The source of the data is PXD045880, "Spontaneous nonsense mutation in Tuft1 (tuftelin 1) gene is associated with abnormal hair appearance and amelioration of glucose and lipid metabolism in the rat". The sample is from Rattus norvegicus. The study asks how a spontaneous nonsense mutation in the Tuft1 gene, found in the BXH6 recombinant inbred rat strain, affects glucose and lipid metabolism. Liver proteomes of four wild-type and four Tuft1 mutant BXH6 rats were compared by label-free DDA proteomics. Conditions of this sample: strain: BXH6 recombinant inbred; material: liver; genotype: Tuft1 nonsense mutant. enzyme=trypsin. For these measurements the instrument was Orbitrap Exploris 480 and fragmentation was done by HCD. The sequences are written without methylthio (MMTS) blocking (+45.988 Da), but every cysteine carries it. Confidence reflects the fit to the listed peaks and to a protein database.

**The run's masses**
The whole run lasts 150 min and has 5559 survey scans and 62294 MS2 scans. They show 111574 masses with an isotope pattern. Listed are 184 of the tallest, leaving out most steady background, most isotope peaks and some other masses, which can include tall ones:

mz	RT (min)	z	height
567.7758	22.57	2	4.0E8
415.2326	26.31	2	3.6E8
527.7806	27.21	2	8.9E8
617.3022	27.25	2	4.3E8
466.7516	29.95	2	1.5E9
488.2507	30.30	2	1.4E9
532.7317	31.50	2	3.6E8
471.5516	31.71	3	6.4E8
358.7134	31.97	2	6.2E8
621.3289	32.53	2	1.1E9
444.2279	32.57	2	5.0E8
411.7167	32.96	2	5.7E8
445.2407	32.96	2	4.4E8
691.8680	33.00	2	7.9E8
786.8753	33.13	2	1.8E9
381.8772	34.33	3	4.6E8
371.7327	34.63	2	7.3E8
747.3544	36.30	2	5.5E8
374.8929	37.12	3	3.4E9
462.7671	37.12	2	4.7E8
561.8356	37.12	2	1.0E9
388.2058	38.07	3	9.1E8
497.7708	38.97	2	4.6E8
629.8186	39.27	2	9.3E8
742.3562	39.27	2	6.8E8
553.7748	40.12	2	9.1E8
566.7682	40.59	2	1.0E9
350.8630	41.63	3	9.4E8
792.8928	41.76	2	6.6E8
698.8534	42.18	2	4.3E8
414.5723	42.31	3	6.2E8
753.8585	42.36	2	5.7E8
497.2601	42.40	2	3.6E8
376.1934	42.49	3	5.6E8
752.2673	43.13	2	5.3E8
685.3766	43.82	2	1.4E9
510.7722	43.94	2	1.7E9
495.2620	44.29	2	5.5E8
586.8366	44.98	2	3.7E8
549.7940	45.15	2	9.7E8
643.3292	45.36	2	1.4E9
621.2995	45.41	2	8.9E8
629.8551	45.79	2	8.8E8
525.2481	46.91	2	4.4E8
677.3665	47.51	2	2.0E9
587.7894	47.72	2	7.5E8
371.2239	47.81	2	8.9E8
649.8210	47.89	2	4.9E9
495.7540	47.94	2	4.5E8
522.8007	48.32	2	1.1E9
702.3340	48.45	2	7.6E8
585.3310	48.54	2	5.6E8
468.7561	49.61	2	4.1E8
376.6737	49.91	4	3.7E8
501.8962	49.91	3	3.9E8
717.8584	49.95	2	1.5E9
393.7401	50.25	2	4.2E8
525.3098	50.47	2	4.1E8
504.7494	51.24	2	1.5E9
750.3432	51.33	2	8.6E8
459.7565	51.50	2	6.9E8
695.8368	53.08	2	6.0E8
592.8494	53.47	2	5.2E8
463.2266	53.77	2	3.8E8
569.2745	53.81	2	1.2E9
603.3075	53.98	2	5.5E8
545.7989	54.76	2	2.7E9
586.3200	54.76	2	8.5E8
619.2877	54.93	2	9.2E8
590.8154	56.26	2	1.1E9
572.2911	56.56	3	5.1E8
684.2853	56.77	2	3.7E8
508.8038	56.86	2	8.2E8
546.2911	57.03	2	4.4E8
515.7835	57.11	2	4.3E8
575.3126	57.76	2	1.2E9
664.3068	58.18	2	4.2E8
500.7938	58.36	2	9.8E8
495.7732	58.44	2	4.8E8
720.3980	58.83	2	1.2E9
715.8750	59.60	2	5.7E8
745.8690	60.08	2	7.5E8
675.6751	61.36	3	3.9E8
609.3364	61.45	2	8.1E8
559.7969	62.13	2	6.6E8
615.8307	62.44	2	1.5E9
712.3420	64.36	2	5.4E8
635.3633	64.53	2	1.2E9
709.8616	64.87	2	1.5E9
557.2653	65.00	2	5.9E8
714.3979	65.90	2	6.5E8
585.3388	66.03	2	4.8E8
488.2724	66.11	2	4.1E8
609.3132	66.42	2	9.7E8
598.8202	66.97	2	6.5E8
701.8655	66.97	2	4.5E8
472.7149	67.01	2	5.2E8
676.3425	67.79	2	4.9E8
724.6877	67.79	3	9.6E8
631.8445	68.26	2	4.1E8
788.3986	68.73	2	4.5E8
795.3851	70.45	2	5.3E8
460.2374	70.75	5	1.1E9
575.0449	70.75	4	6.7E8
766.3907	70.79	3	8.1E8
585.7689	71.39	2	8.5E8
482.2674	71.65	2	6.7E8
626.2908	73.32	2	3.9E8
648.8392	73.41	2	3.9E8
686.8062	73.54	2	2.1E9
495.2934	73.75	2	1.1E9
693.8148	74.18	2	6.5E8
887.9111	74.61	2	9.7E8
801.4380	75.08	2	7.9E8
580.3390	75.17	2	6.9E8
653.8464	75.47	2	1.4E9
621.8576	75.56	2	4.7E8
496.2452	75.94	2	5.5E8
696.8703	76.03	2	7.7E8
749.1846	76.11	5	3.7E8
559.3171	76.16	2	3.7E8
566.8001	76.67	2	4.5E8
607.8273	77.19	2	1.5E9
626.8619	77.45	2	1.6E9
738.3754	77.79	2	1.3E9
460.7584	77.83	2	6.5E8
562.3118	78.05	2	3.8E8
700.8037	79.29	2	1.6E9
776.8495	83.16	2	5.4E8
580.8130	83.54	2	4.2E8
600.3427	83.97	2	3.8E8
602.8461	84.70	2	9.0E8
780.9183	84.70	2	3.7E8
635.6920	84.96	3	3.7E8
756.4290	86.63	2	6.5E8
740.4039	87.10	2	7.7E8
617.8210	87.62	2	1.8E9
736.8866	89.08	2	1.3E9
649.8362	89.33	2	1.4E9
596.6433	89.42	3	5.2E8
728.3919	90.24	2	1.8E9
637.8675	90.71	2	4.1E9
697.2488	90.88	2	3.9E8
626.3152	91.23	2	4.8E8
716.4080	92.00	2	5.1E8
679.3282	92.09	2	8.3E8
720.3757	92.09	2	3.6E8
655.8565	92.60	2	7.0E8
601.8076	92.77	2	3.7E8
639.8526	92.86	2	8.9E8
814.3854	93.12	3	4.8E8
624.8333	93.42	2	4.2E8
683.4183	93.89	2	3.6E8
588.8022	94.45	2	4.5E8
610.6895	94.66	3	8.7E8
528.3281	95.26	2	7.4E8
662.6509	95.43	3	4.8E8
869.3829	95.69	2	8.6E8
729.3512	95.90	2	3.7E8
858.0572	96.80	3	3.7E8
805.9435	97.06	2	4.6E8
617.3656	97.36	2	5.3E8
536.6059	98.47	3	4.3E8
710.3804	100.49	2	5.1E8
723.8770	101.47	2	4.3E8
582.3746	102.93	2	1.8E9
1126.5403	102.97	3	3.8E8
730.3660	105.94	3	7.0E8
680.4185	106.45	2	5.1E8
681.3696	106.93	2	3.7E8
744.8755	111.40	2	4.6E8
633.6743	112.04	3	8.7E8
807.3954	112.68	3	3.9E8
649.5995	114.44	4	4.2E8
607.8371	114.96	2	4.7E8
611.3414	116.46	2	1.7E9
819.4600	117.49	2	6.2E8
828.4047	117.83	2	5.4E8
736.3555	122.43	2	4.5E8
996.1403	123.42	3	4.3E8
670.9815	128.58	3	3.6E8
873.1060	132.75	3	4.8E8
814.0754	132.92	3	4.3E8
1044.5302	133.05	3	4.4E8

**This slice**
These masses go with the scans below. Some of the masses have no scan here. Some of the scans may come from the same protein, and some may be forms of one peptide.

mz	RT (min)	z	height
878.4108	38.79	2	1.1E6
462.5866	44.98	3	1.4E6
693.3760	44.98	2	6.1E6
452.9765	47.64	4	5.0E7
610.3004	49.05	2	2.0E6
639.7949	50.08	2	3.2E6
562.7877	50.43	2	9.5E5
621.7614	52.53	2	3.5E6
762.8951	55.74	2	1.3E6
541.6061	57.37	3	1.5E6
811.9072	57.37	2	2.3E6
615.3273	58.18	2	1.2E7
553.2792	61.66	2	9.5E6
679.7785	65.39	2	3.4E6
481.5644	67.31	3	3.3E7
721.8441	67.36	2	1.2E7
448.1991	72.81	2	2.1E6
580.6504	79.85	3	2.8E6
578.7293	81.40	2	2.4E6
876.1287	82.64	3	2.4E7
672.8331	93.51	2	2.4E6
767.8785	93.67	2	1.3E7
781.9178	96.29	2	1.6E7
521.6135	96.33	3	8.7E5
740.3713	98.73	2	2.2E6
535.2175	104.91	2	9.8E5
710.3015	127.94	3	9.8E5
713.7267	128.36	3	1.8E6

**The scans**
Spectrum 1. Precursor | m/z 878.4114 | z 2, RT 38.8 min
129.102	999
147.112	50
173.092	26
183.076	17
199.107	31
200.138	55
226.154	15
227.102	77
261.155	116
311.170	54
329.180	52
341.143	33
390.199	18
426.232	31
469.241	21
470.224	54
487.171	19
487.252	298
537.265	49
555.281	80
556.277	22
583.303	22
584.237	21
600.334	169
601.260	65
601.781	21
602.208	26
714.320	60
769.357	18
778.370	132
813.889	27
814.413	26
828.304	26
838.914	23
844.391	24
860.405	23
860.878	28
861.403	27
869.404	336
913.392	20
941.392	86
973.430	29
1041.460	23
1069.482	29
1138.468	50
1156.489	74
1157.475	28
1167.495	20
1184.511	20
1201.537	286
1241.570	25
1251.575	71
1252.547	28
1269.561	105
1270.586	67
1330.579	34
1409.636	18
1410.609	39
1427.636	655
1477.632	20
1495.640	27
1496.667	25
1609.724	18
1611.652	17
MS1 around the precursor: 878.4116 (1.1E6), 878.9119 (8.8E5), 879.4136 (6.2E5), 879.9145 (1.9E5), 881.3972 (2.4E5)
Peptide: EAKPEPMEEDLPENK
How sure: almost certain
Protein: Stress-induced-phosphoprotein 1 (Stip1, O35814)
Peak annotations: 129.102 -> y1-H2O; 147.112 -> y1; 173.092 -> a2; 183.076 -> b2-H2O; 199.107 -> PE-CO internal; 200.138 -> AK internal; 226.154 -> KP internal; 227.102 -> PE internal; 261.155 -> y2; 311.170 -> b3-H2O; 329.180 -> b3; 341.143 -> PEN internal; 390.199 -> y3; 426.232 -> b4; 469.241 -> y4-H2O; 470.224 -> y4-NH3; 487.252 -> y4; 537.265 -> b5-H2O; 555.281 -> b5; 583.303 -> y5-NH3; 584.237 -> PEPME internal; 600.334 -> y5; 602.208 -> PMEED internal; 714.320 -> y12²⁺; 769.357 -> y13-H2O²⁺; 778.370 -> y13²⁺; 813.889 -> y14²⁺; 844.391 -> y7; 869.404 -> p-H2O²⁺; 973.430 -> y8; 1041.460 -> b9; 1138.468 -> b10-H2O; 1156.489 -> b10; 1184.511 -> y10-NH3; 1201.537 -> y10; 1241.570 -> a11; 1251.575 -> b11-H2O; 1252.547 -> b11-NH3; 1269.561 -> b11; 1330.579 -> y11; 1409.636 -> y12-H2O; 1410.609 -> y12-NH3; 1427.636 -> y12; 1477.632 -> b13-H2O; 1495.640 -> b13; 1609.724 -> b14

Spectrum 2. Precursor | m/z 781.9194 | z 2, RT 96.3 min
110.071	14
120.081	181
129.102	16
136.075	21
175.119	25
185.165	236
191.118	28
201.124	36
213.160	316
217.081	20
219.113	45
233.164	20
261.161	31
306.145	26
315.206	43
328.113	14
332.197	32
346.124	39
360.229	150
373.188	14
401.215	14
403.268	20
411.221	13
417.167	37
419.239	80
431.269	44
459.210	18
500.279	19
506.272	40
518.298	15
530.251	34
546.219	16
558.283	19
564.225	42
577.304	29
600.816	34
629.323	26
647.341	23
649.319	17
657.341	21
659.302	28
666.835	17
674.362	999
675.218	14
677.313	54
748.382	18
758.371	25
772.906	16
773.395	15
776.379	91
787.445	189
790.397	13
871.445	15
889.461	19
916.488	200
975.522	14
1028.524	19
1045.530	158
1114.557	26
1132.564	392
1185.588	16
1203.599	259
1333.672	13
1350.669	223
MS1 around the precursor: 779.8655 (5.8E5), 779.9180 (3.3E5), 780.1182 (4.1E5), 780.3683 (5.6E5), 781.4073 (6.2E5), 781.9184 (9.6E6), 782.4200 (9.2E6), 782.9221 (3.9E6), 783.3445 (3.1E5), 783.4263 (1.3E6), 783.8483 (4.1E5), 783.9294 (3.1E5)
Peptide: VLFASEEIPASPFR
How sure: almost certain
Protein: Filamin B (Flnb, A0A0G2JXT8)
Peak annotations: 120.081 -> imm. F; 175.119 -> y1; 185.165 -> a2; 191.118 -> FA-CO internal; 213.160 -> b2; 217.081 -> SE internal; 219.113 -> FA internal; 233.164 -> LF-CO internal; 261.161 -> LF internal; 306.145 -> FAS internal; 328.113 -> SEE-H2O internal; 332.197 -> LFA internal; 346.124 -> SEE internal; 360.229 -> b3; 403.268 -> a4; 411.221 -> EIPA internal; 419.239 -> y3; 431.269 -> b4; 459.210 -> SEEI internal; 506.272 -> y4; 518.298 -> b5; 577.304 -> y5; 629.323 -> b6-H2O; 647.341 -> b6; 657.341 -> y6-NH3; 666.835 -> y12-H2O²⁺; 674.362 -> y6; 748.382 -> a7; 758.371 -> b7-H2O; 772.906 -> p-H2O²⁺; 773.395 -> p-NH3²⁺; 776.379 -> b7; 787.445 -> y7; 889.461 -> b8; 916.488 -> y8; 1045.530 -> y9; 1114.557 -> y10-H2O; 1132.564 -> y10; 1185.588 -> y11-H2O; 1203.599 -> y11; 1350.669 -> y12

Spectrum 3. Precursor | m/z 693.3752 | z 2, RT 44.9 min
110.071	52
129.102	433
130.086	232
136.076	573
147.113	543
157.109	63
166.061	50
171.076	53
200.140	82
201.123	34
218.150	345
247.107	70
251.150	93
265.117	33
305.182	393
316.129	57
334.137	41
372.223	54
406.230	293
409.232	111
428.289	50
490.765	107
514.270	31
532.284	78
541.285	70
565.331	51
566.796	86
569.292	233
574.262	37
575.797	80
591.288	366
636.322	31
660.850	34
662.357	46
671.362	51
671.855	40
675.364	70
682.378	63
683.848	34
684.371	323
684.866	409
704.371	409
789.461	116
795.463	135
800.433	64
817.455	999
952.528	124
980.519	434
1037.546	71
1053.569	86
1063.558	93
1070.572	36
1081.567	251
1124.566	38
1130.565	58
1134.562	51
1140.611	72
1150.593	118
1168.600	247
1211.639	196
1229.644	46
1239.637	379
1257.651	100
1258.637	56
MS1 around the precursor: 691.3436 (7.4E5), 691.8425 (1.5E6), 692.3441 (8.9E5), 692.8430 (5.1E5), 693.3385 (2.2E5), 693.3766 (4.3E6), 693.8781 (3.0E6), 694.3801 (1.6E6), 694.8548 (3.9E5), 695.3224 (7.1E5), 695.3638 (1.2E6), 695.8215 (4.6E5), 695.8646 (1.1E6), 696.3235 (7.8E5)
Peptide: RVYGDIIYTSAK
How sure: almost certain
Protein: Succinate-semialdehyde dehydrogenase, mitochondrial (Aldh5a1, P51650)
Peak annotations: 129.102 -> y1-H2O; 130.086 -> y1-NH3; 136.076 -> imm. Y; 147.113 -> y1; 200.140 -> y2-H2O; 201.123 -> y2-NH3; 218.150 -> y2; 247.107 -> YT-H2O internal; 265.117 -> YT internal; 305.182 -> y3; 406.230 -> y4; 409.232 -> b7²⁺; 490.765 -> b8²⁺; 532.284 -> b9-H2O²⁺; 541.285 -> b9²⁺; 569.292 -> y5; 574.262 -> b5-NH3; 575.797 -> b10-H2O²⁺; 591.288 -> b5; 682.378 -> y6; 684.371 -> p-H2O²⁺; 684.866 -> p-NH3²⁺; 704.371 -> b6; 789.461 -> a7; 795.463 -> y7; 800.433 -> b7-NH3; 817.455 -> b7; 952.528 -> a8; 980.519 -> b8; 1053.569 -> a9; 1063.558 -> b9-H2O; 1081.567 -> b9; 1130.565 -> y10; 1140.611 -> a10; 1150.593 -> b10-H2O; 1168.600 -> b10; 1211.639 -> y11-H2O; 1229.644 -> y11; 1239.637 -> b11

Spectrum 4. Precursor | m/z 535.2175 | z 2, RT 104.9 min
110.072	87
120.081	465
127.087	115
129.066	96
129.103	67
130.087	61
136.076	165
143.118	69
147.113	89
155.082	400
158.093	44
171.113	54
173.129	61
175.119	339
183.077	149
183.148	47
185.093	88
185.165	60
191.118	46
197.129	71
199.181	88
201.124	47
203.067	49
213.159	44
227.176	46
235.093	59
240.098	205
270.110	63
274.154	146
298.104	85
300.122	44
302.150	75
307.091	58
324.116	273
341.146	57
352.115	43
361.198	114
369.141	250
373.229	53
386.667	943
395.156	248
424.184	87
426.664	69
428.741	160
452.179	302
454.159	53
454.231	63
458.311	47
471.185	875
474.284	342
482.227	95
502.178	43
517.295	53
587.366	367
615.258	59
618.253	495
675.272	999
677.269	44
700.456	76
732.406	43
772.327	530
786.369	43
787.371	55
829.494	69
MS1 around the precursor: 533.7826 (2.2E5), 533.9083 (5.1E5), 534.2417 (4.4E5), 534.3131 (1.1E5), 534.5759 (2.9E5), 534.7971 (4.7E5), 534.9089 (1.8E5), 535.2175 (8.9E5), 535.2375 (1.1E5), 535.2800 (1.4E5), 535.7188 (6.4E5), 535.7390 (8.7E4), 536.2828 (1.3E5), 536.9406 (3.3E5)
Peptide: [Gln->pyro-Glu]-QADPGFFCR
How sure: almost certain
Protein: Phosphomevalonate kinase (Pmvk, F7FJH6)
Peak annotations: 120.081 -> imm. F; 155.082 -> a2; 158.093 -> y1-NH3; 175.119 -> y1; 183.077 -> b2; 270.110 -> a3; 298.104 -> b3; 302.150 -> PGF internal; 307.091 -> y2-NH3; 324.116 -> y2; 341.146 -> ADPG internal; 386.667 -> y6²⁺; 395.156 -> b4; 424.184 -> a5; 452.179 -> b5; 454.159 -> y3-NH3; 471.185 -> y3; 618.253 -> y4; 675.272 -> y5; 772.327 -> y6

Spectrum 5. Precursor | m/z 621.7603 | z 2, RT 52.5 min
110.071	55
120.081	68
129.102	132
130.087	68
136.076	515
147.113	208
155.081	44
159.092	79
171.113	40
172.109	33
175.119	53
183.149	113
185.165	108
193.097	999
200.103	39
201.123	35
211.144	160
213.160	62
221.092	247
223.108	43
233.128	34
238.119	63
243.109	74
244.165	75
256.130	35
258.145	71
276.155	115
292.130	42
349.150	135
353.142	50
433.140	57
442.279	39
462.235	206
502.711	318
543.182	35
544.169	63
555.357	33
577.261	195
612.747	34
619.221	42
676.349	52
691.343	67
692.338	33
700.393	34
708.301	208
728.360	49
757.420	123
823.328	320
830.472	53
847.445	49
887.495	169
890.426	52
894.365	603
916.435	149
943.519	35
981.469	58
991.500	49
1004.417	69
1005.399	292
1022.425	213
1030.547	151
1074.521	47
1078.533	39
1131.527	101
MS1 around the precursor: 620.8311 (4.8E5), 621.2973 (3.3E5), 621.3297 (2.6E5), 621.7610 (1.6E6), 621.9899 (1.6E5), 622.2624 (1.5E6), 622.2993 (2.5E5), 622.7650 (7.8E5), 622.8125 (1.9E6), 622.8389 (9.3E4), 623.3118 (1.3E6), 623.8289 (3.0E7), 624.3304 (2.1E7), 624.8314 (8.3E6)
Peptide: GYQADMDWEK
How sure: almost certain
Protein: Aldehyde oxidase 3 (Aox3, Q5QE80)
Peak annotations: 129.102 -> y1-H2O; 130.087 -> y1-NH3; 136.076 -> imm. Y; 147.113 -> y1; 159.092 -> imm. W; 172.109 -> QA-CO internal; 193.097 -> a2; 200.103 -> QA internal; 221.092 -> b2; 258.145 -> y2-H2O; 276.155 -> y2; 292.130 -> YQ internal; 349.150 -> b3; 433.140 -> ADMD internal; 462.235 -> y3; 502.711 -> y8-H2O²⁺; 577.261 -> y4; 612.747 -> p-H2O²⁺; 708.301 -> y5; 823.328 -> y6; 894.365 -> y7; 1004.417 -> y8-H2O; 1005.399 -> y8-NH3; 1022.425 -> y8

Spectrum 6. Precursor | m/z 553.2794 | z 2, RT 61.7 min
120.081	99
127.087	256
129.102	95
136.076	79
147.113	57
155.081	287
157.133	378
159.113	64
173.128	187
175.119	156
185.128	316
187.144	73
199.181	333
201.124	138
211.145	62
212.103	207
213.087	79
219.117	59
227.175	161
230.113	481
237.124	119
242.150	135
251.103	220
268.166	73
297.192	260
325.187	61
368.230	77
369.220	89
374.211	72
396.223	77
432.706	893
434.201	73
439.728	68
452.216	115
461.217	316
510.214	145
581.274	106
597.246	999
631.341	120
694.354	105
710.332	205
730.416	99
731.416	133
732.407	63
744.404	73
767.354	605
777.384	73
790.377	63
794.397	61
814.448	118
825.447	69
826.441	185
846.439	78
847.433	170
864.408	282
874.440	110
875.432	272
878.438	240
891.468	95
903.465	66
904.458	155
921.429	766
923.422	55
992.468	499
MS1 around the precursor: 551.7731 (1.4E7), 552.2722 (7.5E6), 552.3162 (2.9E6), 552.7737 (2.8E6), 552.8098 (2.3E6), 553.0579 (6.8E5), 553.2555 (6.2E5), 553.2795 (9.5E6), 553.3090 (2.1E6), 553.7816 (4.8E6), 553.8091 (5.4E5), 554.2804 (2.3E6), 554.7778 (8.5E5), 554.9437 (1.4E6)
Peptide: IAGPGLSSCVR
How sure: almost certain
Protein: Filamin B (Flnb, A0A0G2JXT8)
Peak annotations: 127.087 -> GP-CO internal; 155.081 -> GP internal; 157.133 -> a2; 173.128 -> LS-CO internal; 175.119 -> y1; 185.128 -> b2; 201.124 -> LS internal; 212.103 -> GPG internal; 242.150 -> b3; 268.166 -> PGL internal; 325.187 -> GPGL internal; 368.230 -> a5; 396.223 -> b5; 432.706 -> y8²⁺; 452.216 -> y9-H2O²⁺; 461.217 -> y9²⁺; 510.214 -> y4; 597.246 -> y5; 710.332 -> y6; 767.354 -> y7; 864.408 -> y8; 921.429 -> y9; 992.468 -> y10

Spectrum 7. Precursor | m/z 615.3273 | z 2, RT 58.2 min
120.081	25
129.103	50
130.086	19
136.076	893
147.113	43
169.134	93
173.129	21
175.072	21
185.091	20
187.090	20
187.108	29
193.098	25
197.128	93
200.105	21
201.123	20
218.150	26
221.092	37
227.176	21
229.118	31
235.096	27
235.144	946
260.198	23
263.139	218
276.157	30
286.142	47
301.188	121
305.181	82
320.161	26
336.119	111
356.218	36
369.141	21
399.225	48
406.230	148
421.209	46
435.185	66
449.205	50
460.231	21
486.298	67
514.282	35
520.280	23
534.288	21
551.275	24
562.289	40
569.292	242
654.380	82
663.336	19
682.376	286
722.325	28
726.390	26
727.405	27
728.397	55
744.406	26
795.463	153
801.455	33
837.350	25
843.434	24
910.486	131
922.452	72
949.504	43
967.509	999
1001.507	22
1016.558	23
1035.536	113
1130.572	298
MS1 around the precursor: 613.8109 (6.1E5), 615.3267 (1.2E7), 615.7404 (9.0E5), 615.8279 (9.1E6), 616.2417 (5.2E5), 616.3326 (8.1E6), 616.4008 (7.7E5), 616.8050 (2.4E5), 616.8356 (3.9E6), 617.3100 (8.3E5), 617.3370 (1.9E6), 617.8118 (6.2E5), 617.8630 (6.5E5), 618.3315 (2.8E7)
Relative to scan 3, this peptide measures about 156.10 Da lighter. The peaks in common include scan 3's y1, y2, y3, y4, y5, y6, y7 and y10. Shifted by that mass: scan 3's b5 to 435.185 (b4 here).
Peptide: VYGDIIYTSAK
How sure: almost certain
Protein: Succinate-semialdehyde dehydrogenase, mitochondrial (Aldh5a1, P51650)
Peak annotations: 129.103 -> y1-H2O; 130.086 -> y1-NH3; 136.076 -> imm. Y; 147.113 -> y1; 193.098 -> YG-CO internal; 201.123 -> y2-NH3; 218.150 -> y2; 221.092 -> YG internal; 227.176 -> II internal; 229.118 -> DI internal; 235.144 -> a2; 263.139 -> b2; 286.142 -> GDI internal; 305.181 -> y3; 320.161 -> b3; 336.119 -> YGD internal; 399.225 -> GDII internal; 406.230 -> y4; 435.185 -> b4; 449.205 -> YGDI internal; 569.292 -> y5; 682.376 -> y6; 795.463 -> y7; 910.486 -> y8; 949.504 -> y9-H2O; 967.509 -> y9; 1130.572 -> y10

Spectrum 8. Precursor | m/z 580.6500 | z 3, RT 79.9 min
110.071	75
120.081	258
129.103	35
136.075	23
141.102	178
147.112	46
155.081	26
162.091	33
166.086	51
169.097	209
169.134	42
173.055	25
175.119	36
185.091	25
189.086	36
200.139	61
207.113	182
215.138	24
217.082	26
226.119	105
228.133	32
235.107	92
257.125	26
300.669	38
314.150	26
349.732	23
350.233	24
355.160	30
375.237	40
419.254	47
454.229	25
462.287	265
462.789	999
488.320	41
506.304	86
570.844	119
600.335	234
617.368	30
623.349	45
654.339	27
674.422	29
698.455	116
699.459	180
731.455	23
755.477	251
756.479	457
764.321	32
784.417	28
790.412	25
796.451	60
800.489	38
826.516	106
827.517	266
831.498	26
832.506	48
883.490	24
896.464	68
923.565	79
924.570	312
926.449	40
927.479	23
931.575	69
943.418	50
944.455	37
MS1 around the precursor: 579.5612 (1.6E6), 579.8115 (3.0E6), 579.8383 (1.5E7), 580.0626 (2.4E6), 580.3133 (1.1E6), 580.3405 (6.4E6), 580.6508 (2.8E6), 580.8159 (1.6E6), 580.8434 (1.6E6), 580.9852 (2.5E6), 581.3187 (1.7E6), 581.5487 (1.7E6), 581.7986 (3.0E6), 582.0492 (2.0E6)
Peptide: APLNVQFSSPVPGEAVK
How sure: highly likely
Protein: Filamin B (Flnb, A0A0G2JXT8)
Peak annotations: 120.081 -> imm. F; 129.103 -> y1-H2O; 141.102 -> a2; 147.112 -> y1; 169.097 -> b2; 300.669 -> y6²⁺; 600.335 -> y6; 623.349 -> b6; 796.451 -> y8; 883.490 -> y9
Likely interfering peptide: FSPAGPILSIR (2+), giving 175.119 -> y1; 235.107 -> b2; 488.320 -> y4; 698.455 -> y6; 755.477 -> y7; 826.516 -> y8; 923.565 -> y9

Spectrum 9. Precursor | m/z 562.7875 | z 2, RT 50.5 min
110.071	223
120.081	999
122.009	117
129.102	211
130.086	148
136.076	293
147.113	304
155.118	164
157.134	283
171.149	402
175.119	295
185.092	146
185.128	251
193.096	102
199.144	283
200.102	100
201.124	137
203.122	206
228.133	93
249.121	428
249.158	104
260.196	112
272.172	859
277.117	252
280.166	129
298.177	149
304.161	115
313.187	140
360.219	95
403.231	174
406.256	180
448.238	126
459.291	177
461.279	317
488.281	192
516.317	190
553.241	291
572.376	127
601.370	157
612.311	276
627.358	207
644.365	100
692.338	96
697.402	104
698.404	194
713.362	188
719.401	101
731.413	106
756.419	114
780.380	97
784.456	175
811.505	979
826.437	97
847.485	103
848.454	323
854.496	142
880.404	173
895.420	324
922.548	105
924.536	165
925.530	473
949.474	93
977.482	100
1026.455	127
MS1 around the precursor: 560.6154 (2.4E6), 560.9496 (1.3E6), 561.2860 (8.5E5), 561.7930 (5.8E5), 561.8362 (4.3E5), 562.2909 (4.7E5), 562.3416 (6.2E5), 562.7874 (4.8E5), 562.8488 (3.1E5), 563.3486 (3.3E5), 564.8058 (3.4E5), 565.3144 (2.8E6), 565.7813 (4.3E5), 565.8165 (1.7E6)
Peptide: FEEM[Oxidation]IAQIK
How sure: almost certain
Protein: T-complex protein 1 subunit epsilon (Cct5, Q68FQ0)
Peak annotations: 120.081 -> imm. F; 129.102 -> y1-H2O; 130.086 -> y1-NH3; 147.113 -> y1; 249.121 -> a2; 260.196 -> y2; 277.117 -> b2; 313.187 -> IAQ internal; 459.291 -> y4; 572.376 -> y5; 784.456 -> y7-CH4SO; 848.454 -> y7

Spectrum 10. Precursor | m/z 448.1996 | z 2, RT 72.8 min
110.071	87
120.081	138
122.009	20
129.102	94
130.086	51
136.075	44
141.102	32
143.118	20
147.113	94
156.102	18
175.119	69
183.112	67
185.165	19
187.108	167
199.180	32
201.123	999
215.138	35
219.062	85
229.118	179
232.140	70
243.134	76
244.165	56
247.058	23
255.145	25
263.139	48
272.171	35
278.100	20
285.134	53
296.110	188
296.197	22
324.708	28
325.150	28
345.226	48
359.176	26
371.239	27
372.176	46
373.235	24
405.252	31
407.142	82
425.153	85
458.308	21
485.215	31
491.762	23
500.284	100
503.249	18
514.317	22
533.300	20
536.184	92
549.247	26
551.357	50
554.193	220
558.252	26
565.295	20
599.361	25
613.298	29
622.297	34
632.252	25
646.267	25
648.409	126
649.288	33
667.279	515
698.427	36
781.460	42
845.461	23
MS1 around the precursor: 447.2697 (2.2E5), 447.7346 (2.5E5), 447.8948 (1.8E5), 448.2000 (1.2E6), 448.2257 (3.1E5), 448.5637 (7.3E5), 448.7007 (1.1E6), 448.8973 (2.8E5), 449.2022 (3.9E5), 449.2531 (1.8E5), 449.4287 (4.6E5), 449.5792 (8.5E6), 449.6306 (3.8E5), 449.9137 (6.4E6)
Peptide: DLLEECK
How sure: almost certain
Protein: Ubiquitin carboxyl-terminal hydrolase 7 (Usp7, Q4VSI4)
Peak annotations: 129.102 -> y1-H2O; 130.086 -> y1-NH3; 147.113 -> y1; 201.123 -> a2; 215.138 -> LE-CO internal; 229.118 -> b2; 243.134 -> LE internal; 278.100 -> y2-H2O; 296.110 -> y2; 372.176 -> LEE internal; 407.142 -> y3-H2O; 425.153 -> y3; 536.184 -> y4-H2O; 554.193 -> y4; 667.279 -> y5

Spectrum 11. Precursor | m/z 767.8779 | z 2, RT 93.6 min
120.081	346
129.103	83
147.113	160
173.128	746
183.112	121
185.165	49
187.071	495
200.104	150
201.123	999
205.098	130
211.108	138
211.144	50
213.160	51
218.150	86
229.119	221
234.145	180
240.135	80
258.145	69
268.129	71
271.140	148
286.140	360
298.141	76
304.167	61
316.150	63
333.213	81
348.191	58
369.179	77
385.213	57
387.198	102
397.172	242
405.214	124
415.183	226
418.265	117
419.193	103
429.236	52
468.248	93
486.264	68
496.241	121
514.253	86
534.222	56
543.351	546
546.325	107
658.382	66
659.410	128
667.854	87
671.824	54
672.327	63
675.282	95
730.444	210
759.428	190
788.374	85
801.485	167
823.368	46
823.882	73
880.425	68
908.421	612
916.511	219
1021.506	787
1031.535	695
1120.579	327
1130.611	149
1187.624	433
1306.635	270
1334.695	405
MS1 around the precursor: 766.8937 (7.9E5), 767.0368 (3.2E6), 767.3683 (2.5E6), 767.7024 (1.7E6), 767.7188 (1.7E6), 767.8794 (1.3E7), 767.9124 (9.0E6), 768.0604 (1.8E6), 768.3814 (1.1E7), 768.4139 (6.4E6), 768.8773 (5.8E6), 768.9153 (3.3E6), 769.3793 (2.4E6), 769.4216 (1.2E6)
Peptide: EVGEVLCTDPLVSK
How sure: almost certain
Protein: Succinate-semialdehyde dehydrogenase, mitochondrial (Aldh5a1, P51650)
Peak annotations: 129.103 -> y1-H2O; 147.113 -> y1; 185.165 -> VL-CO internal; 187.071 -> GE internal; 201.123 -> a2; 211.108 -> b2-H2O; 211.144 -> PL internal; 213.160 -> VL internal; 229.119 -> b2; 234.145 -> y2; 258.145 -> a3; 268.129 -> b3-H2O; 286.140 -> b3; 333.213 -> y3; 397.172 -> b4-H2O; 415.183 -> b4; 496.241 -> b5-H2O; 514.253 -> b5; 543.351 -> y5; 658.382 -> y6; 759.428 -> y7; 908.421 -> y8; 1021.506 -> y9; 1120.579 -> y10; 1306.635 -> y12

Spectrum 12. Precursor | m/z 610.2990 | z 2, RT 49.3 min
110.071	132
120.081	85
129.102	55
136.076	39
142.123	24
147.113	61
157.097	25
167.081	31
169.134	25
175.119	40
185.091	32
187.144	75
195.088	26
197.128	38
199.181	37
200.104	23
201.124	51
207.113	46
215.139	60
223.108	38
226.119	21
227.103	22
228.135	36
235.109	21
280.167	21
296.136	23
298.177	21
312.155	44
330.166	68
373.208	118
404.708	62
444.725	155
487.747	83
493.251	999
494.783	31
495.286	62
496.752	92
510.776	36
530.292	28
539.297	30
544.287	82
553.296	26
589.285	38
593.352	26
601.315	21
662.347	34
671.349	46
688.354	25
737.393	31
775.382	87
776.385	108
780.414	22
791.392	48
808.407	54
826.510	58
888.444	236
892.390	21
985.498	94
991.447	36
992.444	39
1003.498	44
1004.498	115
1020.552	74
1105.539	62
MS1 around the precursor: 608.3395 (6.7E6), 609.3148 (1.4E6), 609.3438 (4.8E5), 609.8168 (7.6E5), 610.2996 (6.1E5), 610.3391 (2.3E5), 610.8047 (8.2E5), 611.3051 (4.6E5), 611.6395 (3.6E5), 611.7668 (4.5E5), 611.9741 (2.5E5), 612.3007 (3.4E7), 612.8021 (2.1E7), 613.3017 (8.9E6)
Peptide: FSPPEETGLSR
How sure: highly likely
Protein: MIA SH3 domain ER export factor 3 (Mia3, A0ABK0LMS4)
Peak annotations: 120.081 -> imm. F; 157.097 -> SP-CO internal; 167.081 -> SP-H2O internal; 175.119 -> y1; 185.091 -> SP internal; 201.124 -> LS internal; 207.113 -> a2; 227.103 -> PE internal; 235.109 -> b2; 444.725 -> y8²⁺; 493.251 -> y9²⁺; 662.347 -> y6; 791.392 -> y7; 888.444 -> y8; 985.498 -> y9

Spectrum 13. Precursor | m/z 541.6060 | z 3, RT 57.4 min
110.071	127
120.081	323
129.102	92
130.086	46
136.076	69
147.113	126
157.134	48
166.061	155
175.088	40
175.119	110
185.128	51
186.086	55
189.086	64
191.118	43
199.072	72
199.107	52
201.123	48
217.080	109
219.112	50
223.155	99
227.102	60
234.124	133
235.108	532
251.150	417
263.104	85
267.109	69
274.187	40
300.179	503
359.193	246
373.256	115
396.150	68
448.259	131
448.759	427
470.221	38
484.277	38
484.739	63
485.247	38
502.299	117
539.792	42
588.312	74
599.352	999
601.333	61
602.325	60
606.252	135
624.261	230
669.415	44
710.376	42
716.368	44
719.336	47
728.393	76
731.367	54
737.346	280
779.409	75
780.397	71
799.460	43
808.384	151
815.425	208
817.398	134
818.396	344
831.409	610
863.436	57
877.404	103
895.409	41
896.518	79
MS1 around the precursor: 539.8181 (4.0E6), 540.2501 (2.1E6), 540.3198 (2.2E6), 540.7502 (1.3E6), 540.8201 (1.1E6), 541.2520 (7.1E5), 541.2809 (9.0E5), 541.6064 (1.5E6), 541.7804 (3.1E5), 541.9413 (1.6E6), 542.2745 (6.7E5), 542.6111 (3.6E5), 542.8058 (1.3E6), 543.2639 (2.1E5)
Peptide: EHELDLASEPEVVR
How sure: almost certain
Protein: MIA SH3 domain ER export factor 3 (Mia3, A0ABK0LMS4)
Peak annotations: 110.071 -> imm. H; 175.119 -> y1; 267.109 -> b2; 274.187 -> y2; 300.179 -> y5²⁺; 373.256 -> y3; 396.150 -> b3; 502.299 -> y4; 599.352 -> y5; 606.252 -> b5-H2O; 624.261 -> b5; 710.376 -> y6-H2O; 719.336 -> b6-H2O; 728.393 -> y6; 737.346 -> b6; 808.384 -> b7; 815.425 -> y7; 877.404 -> b8-H2O; 895.409 -> b8

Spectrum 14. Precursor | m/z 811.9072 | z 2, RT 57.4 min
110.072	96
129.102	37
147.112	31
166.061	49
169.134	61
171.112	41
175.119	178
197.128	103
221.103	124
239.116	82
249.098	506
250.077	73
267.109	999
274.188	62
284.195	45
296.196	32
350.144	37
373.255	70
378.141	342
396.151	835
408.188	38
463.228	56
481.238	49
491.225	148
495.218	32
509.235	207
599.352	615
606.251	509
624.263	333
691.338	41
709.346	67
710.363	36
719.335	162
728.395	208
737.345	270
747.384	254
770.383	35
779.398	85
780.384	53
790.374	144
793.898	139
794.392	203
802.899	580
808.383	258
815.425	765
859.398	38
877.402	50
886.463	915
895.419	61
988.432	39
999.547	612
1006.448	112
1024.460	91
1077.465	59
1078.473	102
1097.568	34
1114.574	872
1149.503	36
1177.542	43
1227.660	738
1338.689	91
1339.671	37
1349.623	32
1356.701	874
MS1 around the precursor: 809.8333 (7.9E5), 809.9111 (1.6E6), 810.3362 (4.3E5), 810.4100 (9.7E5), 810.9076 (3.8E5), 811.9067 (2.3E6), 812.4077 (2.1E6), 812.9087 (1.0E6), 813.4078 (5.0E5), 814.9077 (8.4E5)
The same neutral mass as scan 13, in a different charge state and at about the same time. Shared peaks include scan 13's b7, b8, y1, y2, y3, y5, y6 and y7.
Peptide: EHELDLASEPEVVR
How sure: almost certain
Protein: MIA SH3 domain ER export factor 3 (Mia3, A0ABK0LMS4)
Peak annotations: 110.072 -> imm. H; 175.119 -> y1; 239.116 -> a2; 249.098 -> b2-H2O; 267.109 -> b2; 274.188 -> y2; 373.255 -> y3; 378.141 -> b3-H2O; 396.151 -> b3; 481.238 -> a4; 491.225 -> b4-H2O; 495.218 -> HELD internal; 509.235 -> b4; 599.352 -> y5; 606.251 -> b5-H2O; 624.263 -> b5; 719.335 -> b6-H2O; 728.395 -> y6; 737.345 -> b6; 747.384 -> y13²⁺; 780.384 -> a7; 790.374 -> b7-H2O; 802.899 -> p-H2O²⁺; 808.383 -> b7; 815.425 -> y7; 877.402 -> b8-H2O; 886.463 -> y8; 895.419 -> b8; 999.547 -> y9; 1006.448 -> b9-H2O; 1024.460 -> b9; 1114.574 -> y10; 1227.660 -> y11; 1338.689 -> y12-H2O; 1339.671 -> y12-NH3; 1349.623 -> b12; 1356.701 -> y12

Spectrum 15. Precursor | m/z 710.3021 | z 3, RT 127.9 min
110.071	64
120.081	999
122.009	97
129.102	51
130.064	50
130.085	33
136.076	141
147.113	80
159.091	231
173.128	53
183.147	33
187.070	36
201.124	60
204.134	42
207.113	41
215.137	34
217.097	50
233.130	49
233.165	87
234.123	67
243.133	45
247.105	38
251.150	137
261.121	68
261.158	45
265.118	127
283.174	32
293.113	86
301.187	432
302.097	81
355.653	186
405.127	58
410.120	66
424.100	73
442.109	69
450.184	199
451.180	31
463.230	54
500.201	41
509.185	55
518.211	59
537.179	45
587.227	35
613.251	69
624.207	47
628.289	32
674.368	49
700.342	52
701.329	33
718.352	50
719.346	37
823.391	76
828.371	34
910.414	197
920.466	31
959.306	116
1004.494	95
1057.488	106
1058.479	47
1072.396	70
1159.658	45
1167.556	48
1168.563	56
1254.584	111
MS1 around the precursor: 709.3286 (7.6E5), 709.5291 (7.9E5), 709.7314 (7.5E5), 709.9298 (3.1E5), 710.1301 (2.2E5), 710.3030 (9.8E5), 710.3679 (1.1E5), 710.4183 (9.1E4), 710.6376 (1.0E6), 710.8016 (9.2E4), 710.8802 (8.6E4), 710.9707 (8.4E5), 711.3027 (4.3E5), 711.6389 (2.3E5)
Peptide: EYCISSDDLFSLPYCPGK
How sure: almost certain
Protein: Thioredoxin reductase 1, cytoplasmic (Txnrd1, O89049)
Peak annotations: 120.081 -> imm. F; 129.102 -> y1-H2O; 130.085 -> y1-NH3; 136.076 -> imm. Y; 147.113 -> y1; 173.128 -> IS-CO internal; 201.124 -> IS internal; 204.134 -> y2; 233.130 -> PY-CO internal; 233.165 -> LF-CO internal; 261.121 -> PY internal; 261.158 -> LF internal; 265.118 -> a2; 283.174 -> y3-H2O; 293.113 -> b2; 301.187 -> y3; 355.653 -> y6²⁺; 405.127 -> SSDD internal; 410.120 -> PYC internal; 424.100 -> b3-H2O; 442.109 -> b3; 450.184 -> y4; 537.179 -> b4-H2O; 613.251 -> y5; 823.391 -> y7; 910.414 -> y8; 959.306 -> b8; 1057.488 -> y9; 1072.396 -> b9

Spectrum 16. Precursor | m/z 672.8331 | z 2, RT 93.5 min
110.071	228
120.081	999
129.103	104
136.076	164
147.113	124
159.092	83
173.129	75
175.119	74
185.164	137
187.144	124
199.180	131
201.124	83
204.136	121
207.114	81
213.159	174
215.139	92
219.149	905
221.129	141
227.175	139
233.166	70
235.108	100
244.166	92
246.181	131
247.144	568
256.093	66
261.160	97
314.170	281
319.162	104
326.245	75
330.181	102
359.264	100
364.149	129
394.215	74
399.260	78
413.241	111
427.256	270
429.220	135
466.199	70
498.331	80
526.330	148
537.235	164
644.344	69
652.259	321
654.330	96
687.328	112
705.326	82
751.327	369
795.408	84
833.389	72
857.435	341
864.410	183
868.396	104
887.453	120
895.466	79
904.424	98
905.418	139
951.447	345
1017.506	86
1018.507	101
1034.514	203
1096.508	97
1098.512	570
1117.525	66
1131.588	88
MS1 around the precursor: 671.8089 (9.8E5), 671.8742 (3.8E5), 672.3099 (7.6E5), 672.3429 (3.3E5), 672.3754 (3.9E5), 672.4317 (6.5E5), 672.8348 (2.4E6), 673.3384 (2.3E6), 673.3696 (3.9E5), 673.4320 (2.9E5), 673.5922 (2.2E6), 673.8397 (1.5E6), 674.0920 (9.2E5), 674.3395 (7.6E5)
Peptide: TLEHLQSGQM[Oxidation]GK
How sure: highly likely
Protein: Coiled-coil domain containing 163 (Ccdc163, Q4KLX9)
Peak annotations: 110.071 -> imm. H; 129.103 -> y1-H2O; 147.113 -> y1; 187.144 -> a2; 204.136 -> y2; 215.139 -> b2; 751.327 -> y7; 864.410 -> y8

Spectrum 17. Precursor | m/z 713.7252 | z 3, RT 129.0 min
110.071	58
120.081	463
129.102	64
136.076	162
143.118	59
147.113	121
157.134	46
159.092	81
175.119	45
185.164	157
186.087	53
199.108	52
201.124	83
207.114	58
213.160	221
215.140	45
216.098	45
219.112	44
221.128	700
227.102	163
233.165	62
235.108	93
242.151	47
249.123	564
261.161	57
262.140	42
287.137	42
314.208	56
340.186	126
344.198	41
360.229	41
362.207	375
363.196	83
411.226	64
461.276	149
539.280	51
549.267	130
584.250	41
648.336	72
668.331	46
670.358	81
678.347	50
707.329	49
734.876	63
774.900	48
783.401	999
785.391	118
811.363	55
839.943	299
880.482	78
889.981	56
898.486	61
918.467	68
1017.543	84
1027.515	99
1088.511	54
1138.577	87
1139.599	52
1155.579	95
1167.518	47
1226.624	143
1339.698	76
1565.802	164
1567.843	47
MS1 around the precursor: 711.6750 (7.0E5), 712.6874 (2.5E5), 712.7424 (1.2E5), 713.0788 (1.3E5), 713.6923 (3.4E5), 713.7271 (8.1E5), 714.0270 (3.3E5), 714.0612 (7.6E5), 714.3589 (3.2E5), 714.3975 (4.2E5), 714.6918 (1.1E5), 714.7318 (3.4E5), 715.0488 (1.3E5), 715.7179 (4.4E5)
Peptide: TFLVIPELAQELHVWTDK
How sure: almost certain
Protein: Cytosolic purine 5'-nucleotidase (Nt5c2, D3ZMY7)
Peak annotations: 110.071 -> imm. H; 120.081 -> imm. F; 129.102 -> y1-H2O; 147.113 -> y1; 159.092 -> imm. W; 185.164 -> LV-CO internal; 199.108 -> PE-CO internal; 213.160 -> LV internal; 221.128 -> a2; 227.102 -> PE internal; 233.165 -> FL-CO internal; 249.123 -> b2; 261.161 -> FL internal; 262.140 -> y2; 340.186 -> IPE internal; 344.198 -> b3-H2O; 360.229 -> FLV internal; 362.207 -> b3; 411.226 -> PELA internal; 461.276 -> b4; 539.280 -> PELAQ internal; 549.267 -> y4; 648.336 -> y5; 670.358 -> y11²⁺; 734.876 -> y12²⁺; 783.401 -> y13²⁺; 785.391 -> y6; 839.943 -> y14²⁺; 898.486 -> y7; 1027.515 -> y8; 1155.579 -> y9; 1226.624 -> y10; 1339.698 -> y11; 1565.802 -> y13

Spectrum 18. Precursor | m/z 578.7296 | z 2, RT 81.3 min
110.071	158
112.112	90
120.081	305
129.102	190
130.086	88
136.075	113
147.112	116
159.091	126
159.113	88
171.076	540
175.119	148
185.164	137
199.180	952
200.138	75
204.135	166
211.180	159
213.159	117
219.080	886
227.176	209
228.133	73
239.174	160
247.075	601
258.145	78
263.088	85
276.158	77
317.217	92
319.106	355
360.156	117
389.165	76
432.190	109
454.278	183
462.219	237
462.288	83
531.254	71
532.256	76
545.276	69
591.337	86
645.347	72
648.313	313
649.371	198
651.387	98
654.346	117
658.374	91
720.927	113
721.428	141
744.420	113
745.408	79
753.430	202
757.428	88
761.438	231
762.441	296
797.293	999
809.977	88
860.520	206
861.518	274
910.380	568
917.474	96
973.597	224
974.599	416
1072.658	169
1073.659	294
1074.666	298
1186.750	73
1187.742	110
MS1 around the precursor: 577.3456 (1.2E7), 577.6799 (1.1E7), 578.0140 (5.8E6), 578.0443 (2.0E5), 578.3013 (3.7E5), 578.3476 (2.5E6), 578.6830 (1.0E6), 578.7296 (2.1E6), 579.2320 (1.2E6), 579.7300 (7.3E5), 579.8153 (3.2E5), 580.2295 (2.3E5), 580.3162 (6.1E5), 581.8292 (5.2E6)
Peptide: DMICWGEEK
How sure: almost certain
Protein: Phosphomevalonate kinase (Pmvk, F7FJH6)
Peak annotations: 129.102 -> y1-H2O; 130.086 -> y1-NH3; 147.112 -> y1; 159.091 -> imm. W; 219.080 -> a2; 247.075 -> b2; 258.145 -> y2-H2O; 276.158 -> y2; 360.156 -> b3; 462.219 -> y4; 797.293 -> y6; 910.380 -> y7
Likely interfering peptide: LLGNM[Oxidation]IVIVLGHHLGK (3+), giving 204.135 -> y2; 227.176 -> b2; 317.217 -> y3; 454.278 -> y4; 545.276 -> b5; 591.337 -> y5; 757.428 -> b7; 761.438 -> y7; 973.597 -> y9; 1072.658 -> y10

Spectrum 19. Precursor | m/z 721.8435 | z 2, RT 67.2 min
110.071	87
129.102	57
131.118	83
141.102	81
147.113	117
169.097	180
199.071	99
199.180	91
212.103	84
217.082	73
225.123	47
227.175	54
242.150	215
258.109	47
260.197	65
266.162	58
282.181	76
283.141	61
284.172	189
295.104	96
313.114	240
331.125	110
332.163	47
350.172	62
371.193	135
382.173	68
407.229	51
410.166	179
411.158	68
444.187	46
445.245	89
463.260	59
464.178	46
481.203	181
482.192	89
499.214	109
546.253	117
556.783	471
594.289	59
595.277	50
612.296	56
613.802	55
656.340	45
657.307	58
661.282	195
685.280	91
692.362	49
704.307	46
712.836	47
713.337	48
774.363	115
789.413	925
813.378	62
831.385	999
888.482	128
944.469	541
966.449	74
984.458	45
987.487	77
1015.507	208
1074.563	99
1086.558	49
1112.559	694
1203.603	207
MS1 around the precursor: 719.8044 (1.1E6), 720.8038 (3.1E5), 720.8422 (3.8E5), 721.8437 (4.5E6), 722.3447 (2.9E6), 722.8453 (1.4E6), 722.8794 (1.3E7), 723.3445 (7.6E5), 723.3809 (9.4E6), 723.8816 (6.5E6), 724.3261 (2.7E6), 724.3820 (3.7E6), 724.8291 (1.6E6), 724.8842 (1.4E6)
Peptide: ESNPALGIDCLHK
How sure: almost certain
Protein: T-complex protein 1 subunit epsilon (Cct5, Q68FQ0)
Peak annotations: 110.071 -> imm. H; 129.102 -> y1-H2O; 141.102 -> PA-CO internal; 147.113 -> y1; 169.097 -> PA internal; 199.071 -> b2-H2O; 212.103 -> NP internal; 217.082 -> b2; 242.150 -> ALG internal; 266.162 -> y2-H2O; 282.181 -> PAL internal; 283.141 -> NPA internal; 284.172 -> y2; 313.114 -> b3-H2O; 331.125 -> b3; 410.166 -> b4-H2O; 481.203 -> b5-H2O; 482.192 -> b5-NH3; 499.214 -> b5; 546.253 -> y4; 556.783 -> y10²⁺; 594.289 -> b6-H2O; 595.277 -> b6-NH3; 612.296 -> b6; 613.802 -> y11²⁺; 661.282 -> y5; 712.836 -> p-H2O²⁺; 713.337 -> p-H2O²⁺ isotope; 774.363 -> y6; 813.378 -> y7-H2O; 831.385 -> y7; 944.469 -> y8; 1015.507 -> y9; 1112.559 -> y10

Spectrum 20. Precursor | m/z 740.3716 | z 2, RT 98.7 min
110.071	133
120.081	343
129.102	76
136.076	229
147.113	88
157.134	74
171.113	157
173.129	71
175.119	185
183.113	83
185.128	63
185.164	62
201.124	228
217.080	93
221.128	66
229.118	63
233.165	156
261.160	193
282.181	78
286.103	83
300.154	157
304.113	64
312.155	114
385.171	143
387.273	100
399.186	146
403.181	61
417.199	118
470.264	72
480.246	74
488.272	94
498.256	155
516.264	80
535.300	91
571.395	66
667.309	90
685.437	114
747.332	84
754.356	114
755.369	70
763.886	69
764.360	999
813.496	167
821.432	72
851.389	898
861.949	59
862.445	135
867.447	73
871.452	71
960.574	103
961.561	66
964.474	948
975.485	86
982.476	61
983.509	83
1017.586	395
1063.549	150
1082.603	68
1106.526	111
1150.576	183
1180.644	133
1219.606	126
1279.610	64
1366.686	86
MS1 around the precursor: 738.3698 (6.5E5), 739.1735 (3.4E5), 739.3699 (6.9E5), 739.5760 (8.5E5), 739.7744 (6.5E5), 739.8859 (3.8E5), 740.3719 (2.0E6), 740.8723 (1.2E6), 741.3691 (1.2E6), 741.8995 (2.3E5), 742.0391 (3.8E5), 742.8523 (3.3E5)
Peptide: LSESVLSPPCFVR
How sure: almost certain
Protein: Ubiquitin carboxyl-terminal hydrolase 7 (Usp7, Q4VSI4)
Peak annotations: 120.081 -> imm. F; 173.129 -> a2; 175.119 -> y1; 183.113 -> b2-H2O; 201.124 -> b2; 217.080 -> SE internal; 286.103 -> SES-H2O internal; 304.113 -> SES internal; 312.155 -> b3-H2O; 399.186 -> b4-H2O; 403.181 -> SESV internal; 417.199 -> b4; 488.272 -> a5; 498.256 -> b5-H2O; 516.264 -> b5; 667.309 -> y5; 747.332 -> y6-NH3; 764.360 -> y6; 851.389 -> y7; 964.474 -> y8; 1063.549 -> y9; 1150.576 -> y10; 1279.610 -> y11
Likely interfering peptide: LGEYGFQNALIVR (2+), giving 171.113 -> b2; 300.154 -> b3; 387.273 -> y3; 571.395 -> y5; 685.437 -> y6; 813.496 -> y7; 1017.586 -> y9; 1180.644 -> y10

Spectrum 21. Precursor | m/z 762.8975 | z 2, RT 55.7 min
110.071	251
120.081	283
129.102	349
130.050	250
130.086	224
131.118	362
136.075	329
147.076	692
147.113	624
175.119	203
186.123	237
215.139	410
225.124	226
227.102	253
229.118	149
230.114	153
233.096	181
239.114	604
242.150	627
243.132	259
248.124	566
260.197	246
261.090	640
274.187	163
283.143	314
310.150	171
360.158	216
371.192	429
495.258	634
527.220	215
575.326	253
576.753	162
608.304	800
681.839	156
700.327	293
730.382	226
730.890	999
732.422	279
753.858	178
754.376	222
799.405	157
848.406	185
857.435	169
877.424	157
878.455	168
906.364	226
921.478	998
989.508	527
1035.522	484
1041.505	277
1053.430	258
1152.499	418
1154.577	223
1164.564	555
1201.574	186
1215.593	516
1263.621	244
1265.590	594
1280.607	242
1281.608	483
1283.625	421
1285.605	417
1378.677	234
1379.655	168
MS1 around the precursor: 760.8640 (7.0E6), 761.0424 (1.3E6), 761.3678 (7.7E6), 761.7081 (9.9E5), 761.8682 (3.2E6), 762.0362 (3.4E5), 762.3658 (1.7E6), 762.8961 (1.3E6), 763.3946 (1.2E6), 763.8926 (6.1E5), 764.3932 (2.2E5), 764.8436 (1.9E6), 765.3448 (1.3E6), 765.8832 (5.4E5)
Peptide: LQELNQVHDSLTQ
How sure: highly likely
Protein: Apolipoprotein L 7a like 1 (Apol7al1, A0A0G2JXY3)
Peak annotations: 110.071 -> imm. H; 130.050 -> y1-NH3; 147.076 -> y1; 225.124 -> b2-NH3; 230.114 -> y2-H2O; 242.150 -> b2; 248.124 -> y2; 371.192 -> b3; 700.327 -> y6; 754.376 -> p-NH3²⁺; 799.405 -> y7; 1041.505 -> y9; 1154.577 -> y10; 1164.564 -> b10; 1283.625 -> y11; 1378.677 -> b12

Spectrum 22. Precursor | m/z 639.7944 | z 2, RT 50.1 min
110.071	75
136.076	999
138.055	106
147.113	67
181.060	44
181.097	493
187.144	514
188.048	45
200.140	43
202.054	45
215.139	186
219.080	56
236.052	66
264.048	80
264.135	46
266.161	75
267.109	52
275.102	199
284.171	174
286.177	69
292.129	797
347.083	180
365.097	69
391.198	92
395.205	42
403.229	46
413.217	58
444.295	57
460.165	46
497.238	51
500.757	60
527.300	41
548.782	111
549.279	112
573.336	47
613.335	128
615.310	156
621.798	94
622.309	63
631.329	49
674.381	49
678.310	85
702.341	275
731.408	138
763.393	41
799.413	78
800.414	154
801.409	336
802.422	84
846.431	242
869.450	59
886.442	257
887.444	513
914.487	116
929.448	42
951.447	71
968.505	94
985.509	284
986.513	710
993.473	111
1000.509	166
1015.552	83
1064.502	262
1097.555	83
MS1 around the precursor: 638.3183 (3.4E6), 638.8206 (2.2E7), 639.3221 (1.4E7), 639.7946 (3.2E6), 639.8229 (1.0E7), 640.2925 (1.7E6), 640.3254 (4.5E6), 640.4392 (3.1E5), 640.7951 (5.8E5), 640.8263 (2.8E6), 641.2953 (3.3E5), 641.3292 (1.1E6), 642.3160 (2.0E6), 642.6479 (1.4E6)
Peptide: NCTIVSPDAGGAK
How sure: almost certain
Protein: Ribose-phosphate pyrophosphokinase 1 (Prps1, P60892)
Peak annotations: 147.113 -> y1; 200.140 -> y2-H2O; 236.052 -> a2; 264.048 -> b2; 347.083 -> b3-H2O; 365.097 -> b3; 403.229 -> y5; 460.165 -> b4-H2O; 615.310 -> y7; 702.341 -> y8; 801.409 -> y9; 914.487 -> y10; 1015.552 -> y11

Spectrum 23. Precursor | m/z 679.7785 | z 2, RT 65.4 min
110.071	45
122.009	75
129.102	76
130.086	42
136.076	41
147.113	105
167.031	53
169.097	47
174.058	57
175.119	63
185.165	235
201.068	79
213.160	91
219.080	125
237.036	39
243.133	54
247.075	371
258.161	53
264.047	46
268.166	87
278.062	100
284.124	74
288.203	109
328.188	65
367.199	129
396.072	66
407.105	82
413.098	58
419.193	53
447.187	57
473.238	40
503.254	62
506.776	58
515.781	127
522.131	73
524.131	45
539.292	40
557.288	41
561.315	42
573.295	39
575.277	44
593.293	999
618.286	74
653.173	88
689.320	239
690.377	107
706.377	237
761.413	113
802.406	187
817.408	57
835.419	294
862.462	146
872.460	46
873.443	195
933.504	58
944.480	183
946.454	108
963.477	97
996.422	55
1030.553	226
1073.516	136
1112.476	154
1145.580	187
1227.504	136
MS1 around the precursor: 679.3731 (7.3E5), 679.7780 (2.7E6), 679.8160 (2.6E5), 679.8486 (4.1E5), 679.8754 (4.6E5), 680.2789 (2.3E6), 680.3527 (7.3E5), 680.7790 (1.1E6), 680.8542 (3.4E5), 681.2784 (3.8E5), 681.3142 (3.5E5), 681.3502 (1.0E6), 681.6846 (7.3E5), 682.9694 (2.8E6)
Peptide: MDCQEIPEGYK
How sure: almost certain
Protein: Filamin B (Flnb, A0A0G2JXT8)
Peak annotations: 129.102 -> y1-H2O; 130.086 -> y1-NH3; 136.076 -> imm. Y; 147.113 -> y1; 219.080 -> a2; 243.133 -> EI internal; 247.075 -> b2; 278.062 -> CQ internal; 284.124 -> PEG internal; 367.199 -> y3; 396.072 -> b3; 407.105 -> CQE internal; 447.187 -> PEGY internal; 473.238 -> y8-H2O²⁺; 522.131 -> DCQE internal; 524.131 -> b4; 575.277 -> y5-H2O; 593.293 -> y5; 653.173 -> b5; 706.377 -> y6; 817.408 -> y7-H2O; 835.419 -> y7; 946.454 -> y8-NH3; 963.477 -> y8; 1112.476 -> y9; 1227.504 -> y10
Likely interfering peptide: VIDPATATSVDLR (2+), giving 175.119 -> y1; 213.160 -> b2; 288.203 -> y2; 328.188 -> b3; 690.377 -> y6; 761.413 -> y7; 862.462 -> y8; 933.504 -> y9; 1030.553 -> y10; 1145.580 -> y11

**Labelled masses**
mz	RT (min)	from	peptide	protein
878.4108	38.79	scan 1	EAKPEPMEEDLPENK	Stip1
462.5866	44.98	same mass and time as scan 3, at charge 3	RVYGDIIYTSAK	Aldh5a1
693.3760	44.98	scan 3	RVYGDIIYTSAK	Aldh5a1
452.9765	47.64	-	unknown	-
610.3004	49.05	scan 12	FSPPEETGLSR	Mia3
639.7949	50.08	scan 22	NCTIVSPDAGGAK	Prps1
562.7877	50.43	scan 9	FEEM[Oxidation]IAQIK	Cct5
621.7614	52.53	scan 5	GYQADMDWEK	Aox3
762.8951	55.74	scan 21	LQELNQVHDSLTQ	Apol7al1
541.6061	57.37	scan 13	EHELDLASEPEVVR	Mia3
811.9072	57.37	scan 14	EHELDLASEPEVVR	Mia3
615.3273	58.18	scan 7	VYGDIIYTSAK	Aldh5a1
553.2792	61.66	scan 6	IAGPGLSSCVR	Flnb
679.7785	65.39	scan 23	MDCQEIPEGYK	Flnb
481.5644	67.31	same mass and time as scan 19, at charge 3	ESNPALGIDCLHK	Cct5
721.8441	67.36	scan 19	ESNPALGIDCLHK	Cct5
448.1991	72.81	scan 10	DLLEECK	Usp7
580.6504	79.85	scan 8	APLNVQFSSPVPGEAVK	Flnb
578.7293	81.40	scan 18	DMICWGEEK	Pmvk
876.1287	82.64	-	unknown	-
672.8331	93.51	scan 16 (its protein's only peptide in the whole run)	TLEHLQSGQM[Oxidation]GK	Ccdc163 (rests on one peptide)
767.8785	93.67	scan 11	EVGEVLCTDPLVSK	Aldh5a1
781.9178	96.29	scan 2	VLFASEEIPASPFR	Flnb
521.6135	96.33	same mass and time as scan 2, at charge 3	VLFASEEIPASPFR	Flnb
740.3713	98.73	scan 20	LSESVLSPPCFVR	Usp7
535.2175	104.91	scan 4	[Gln->pyro-Glu]-QADPGFFCR	Pmvk
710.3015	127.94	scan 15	EYCISSDDLFSLPYCPGK	Txnrd1
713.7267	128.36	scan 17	TFLVIPELAQELHVWTDK	Nt5c2

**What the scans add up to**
- Scans 2, 6, 8 and 23: 4 peptides of Filamin B (Flnb, A0A0G2JXT8). These scans cover residues 823-836, 878-894, 1426-1436 and 2429-2439 of its 2602 residues.
- Scans 3, 7 and 11: 3 peptides of Succinate-semialdehyde dehydrogenase, mitochondrial (Aldh5a1, P51650). These scans cover residues 161-172 and 254-267 of its 523 residues.
- Scans 4 and 18: 2 peptides of Phosphomevalonate kinase (Pmvk, F7FJH6). These scans cover residues 75-83 and 85-93 of its 194 residues.
- Scans 9 and 19: 2 peptides of T-complex protein 1 subunit epsilon (Cct5, Q68FQ0). These scans cover residues 285-293 and 484-496 of its 541 residues.
- Scans 10 and 20: 2 peptides of Ubiquitin carboxyl-terminal hydrolase 7 (Usp7, Q4VSI4). These scans cover residues 82-94 and 921-927 of its 1103 residues.
- Scans 12, 13 and 14: 2 peptides of MIA SH3 domain ER export factor 3 (Mia3, A0ABK0LMS4). These scans cover residues 173-186 and 613-623 of its 1968 residues.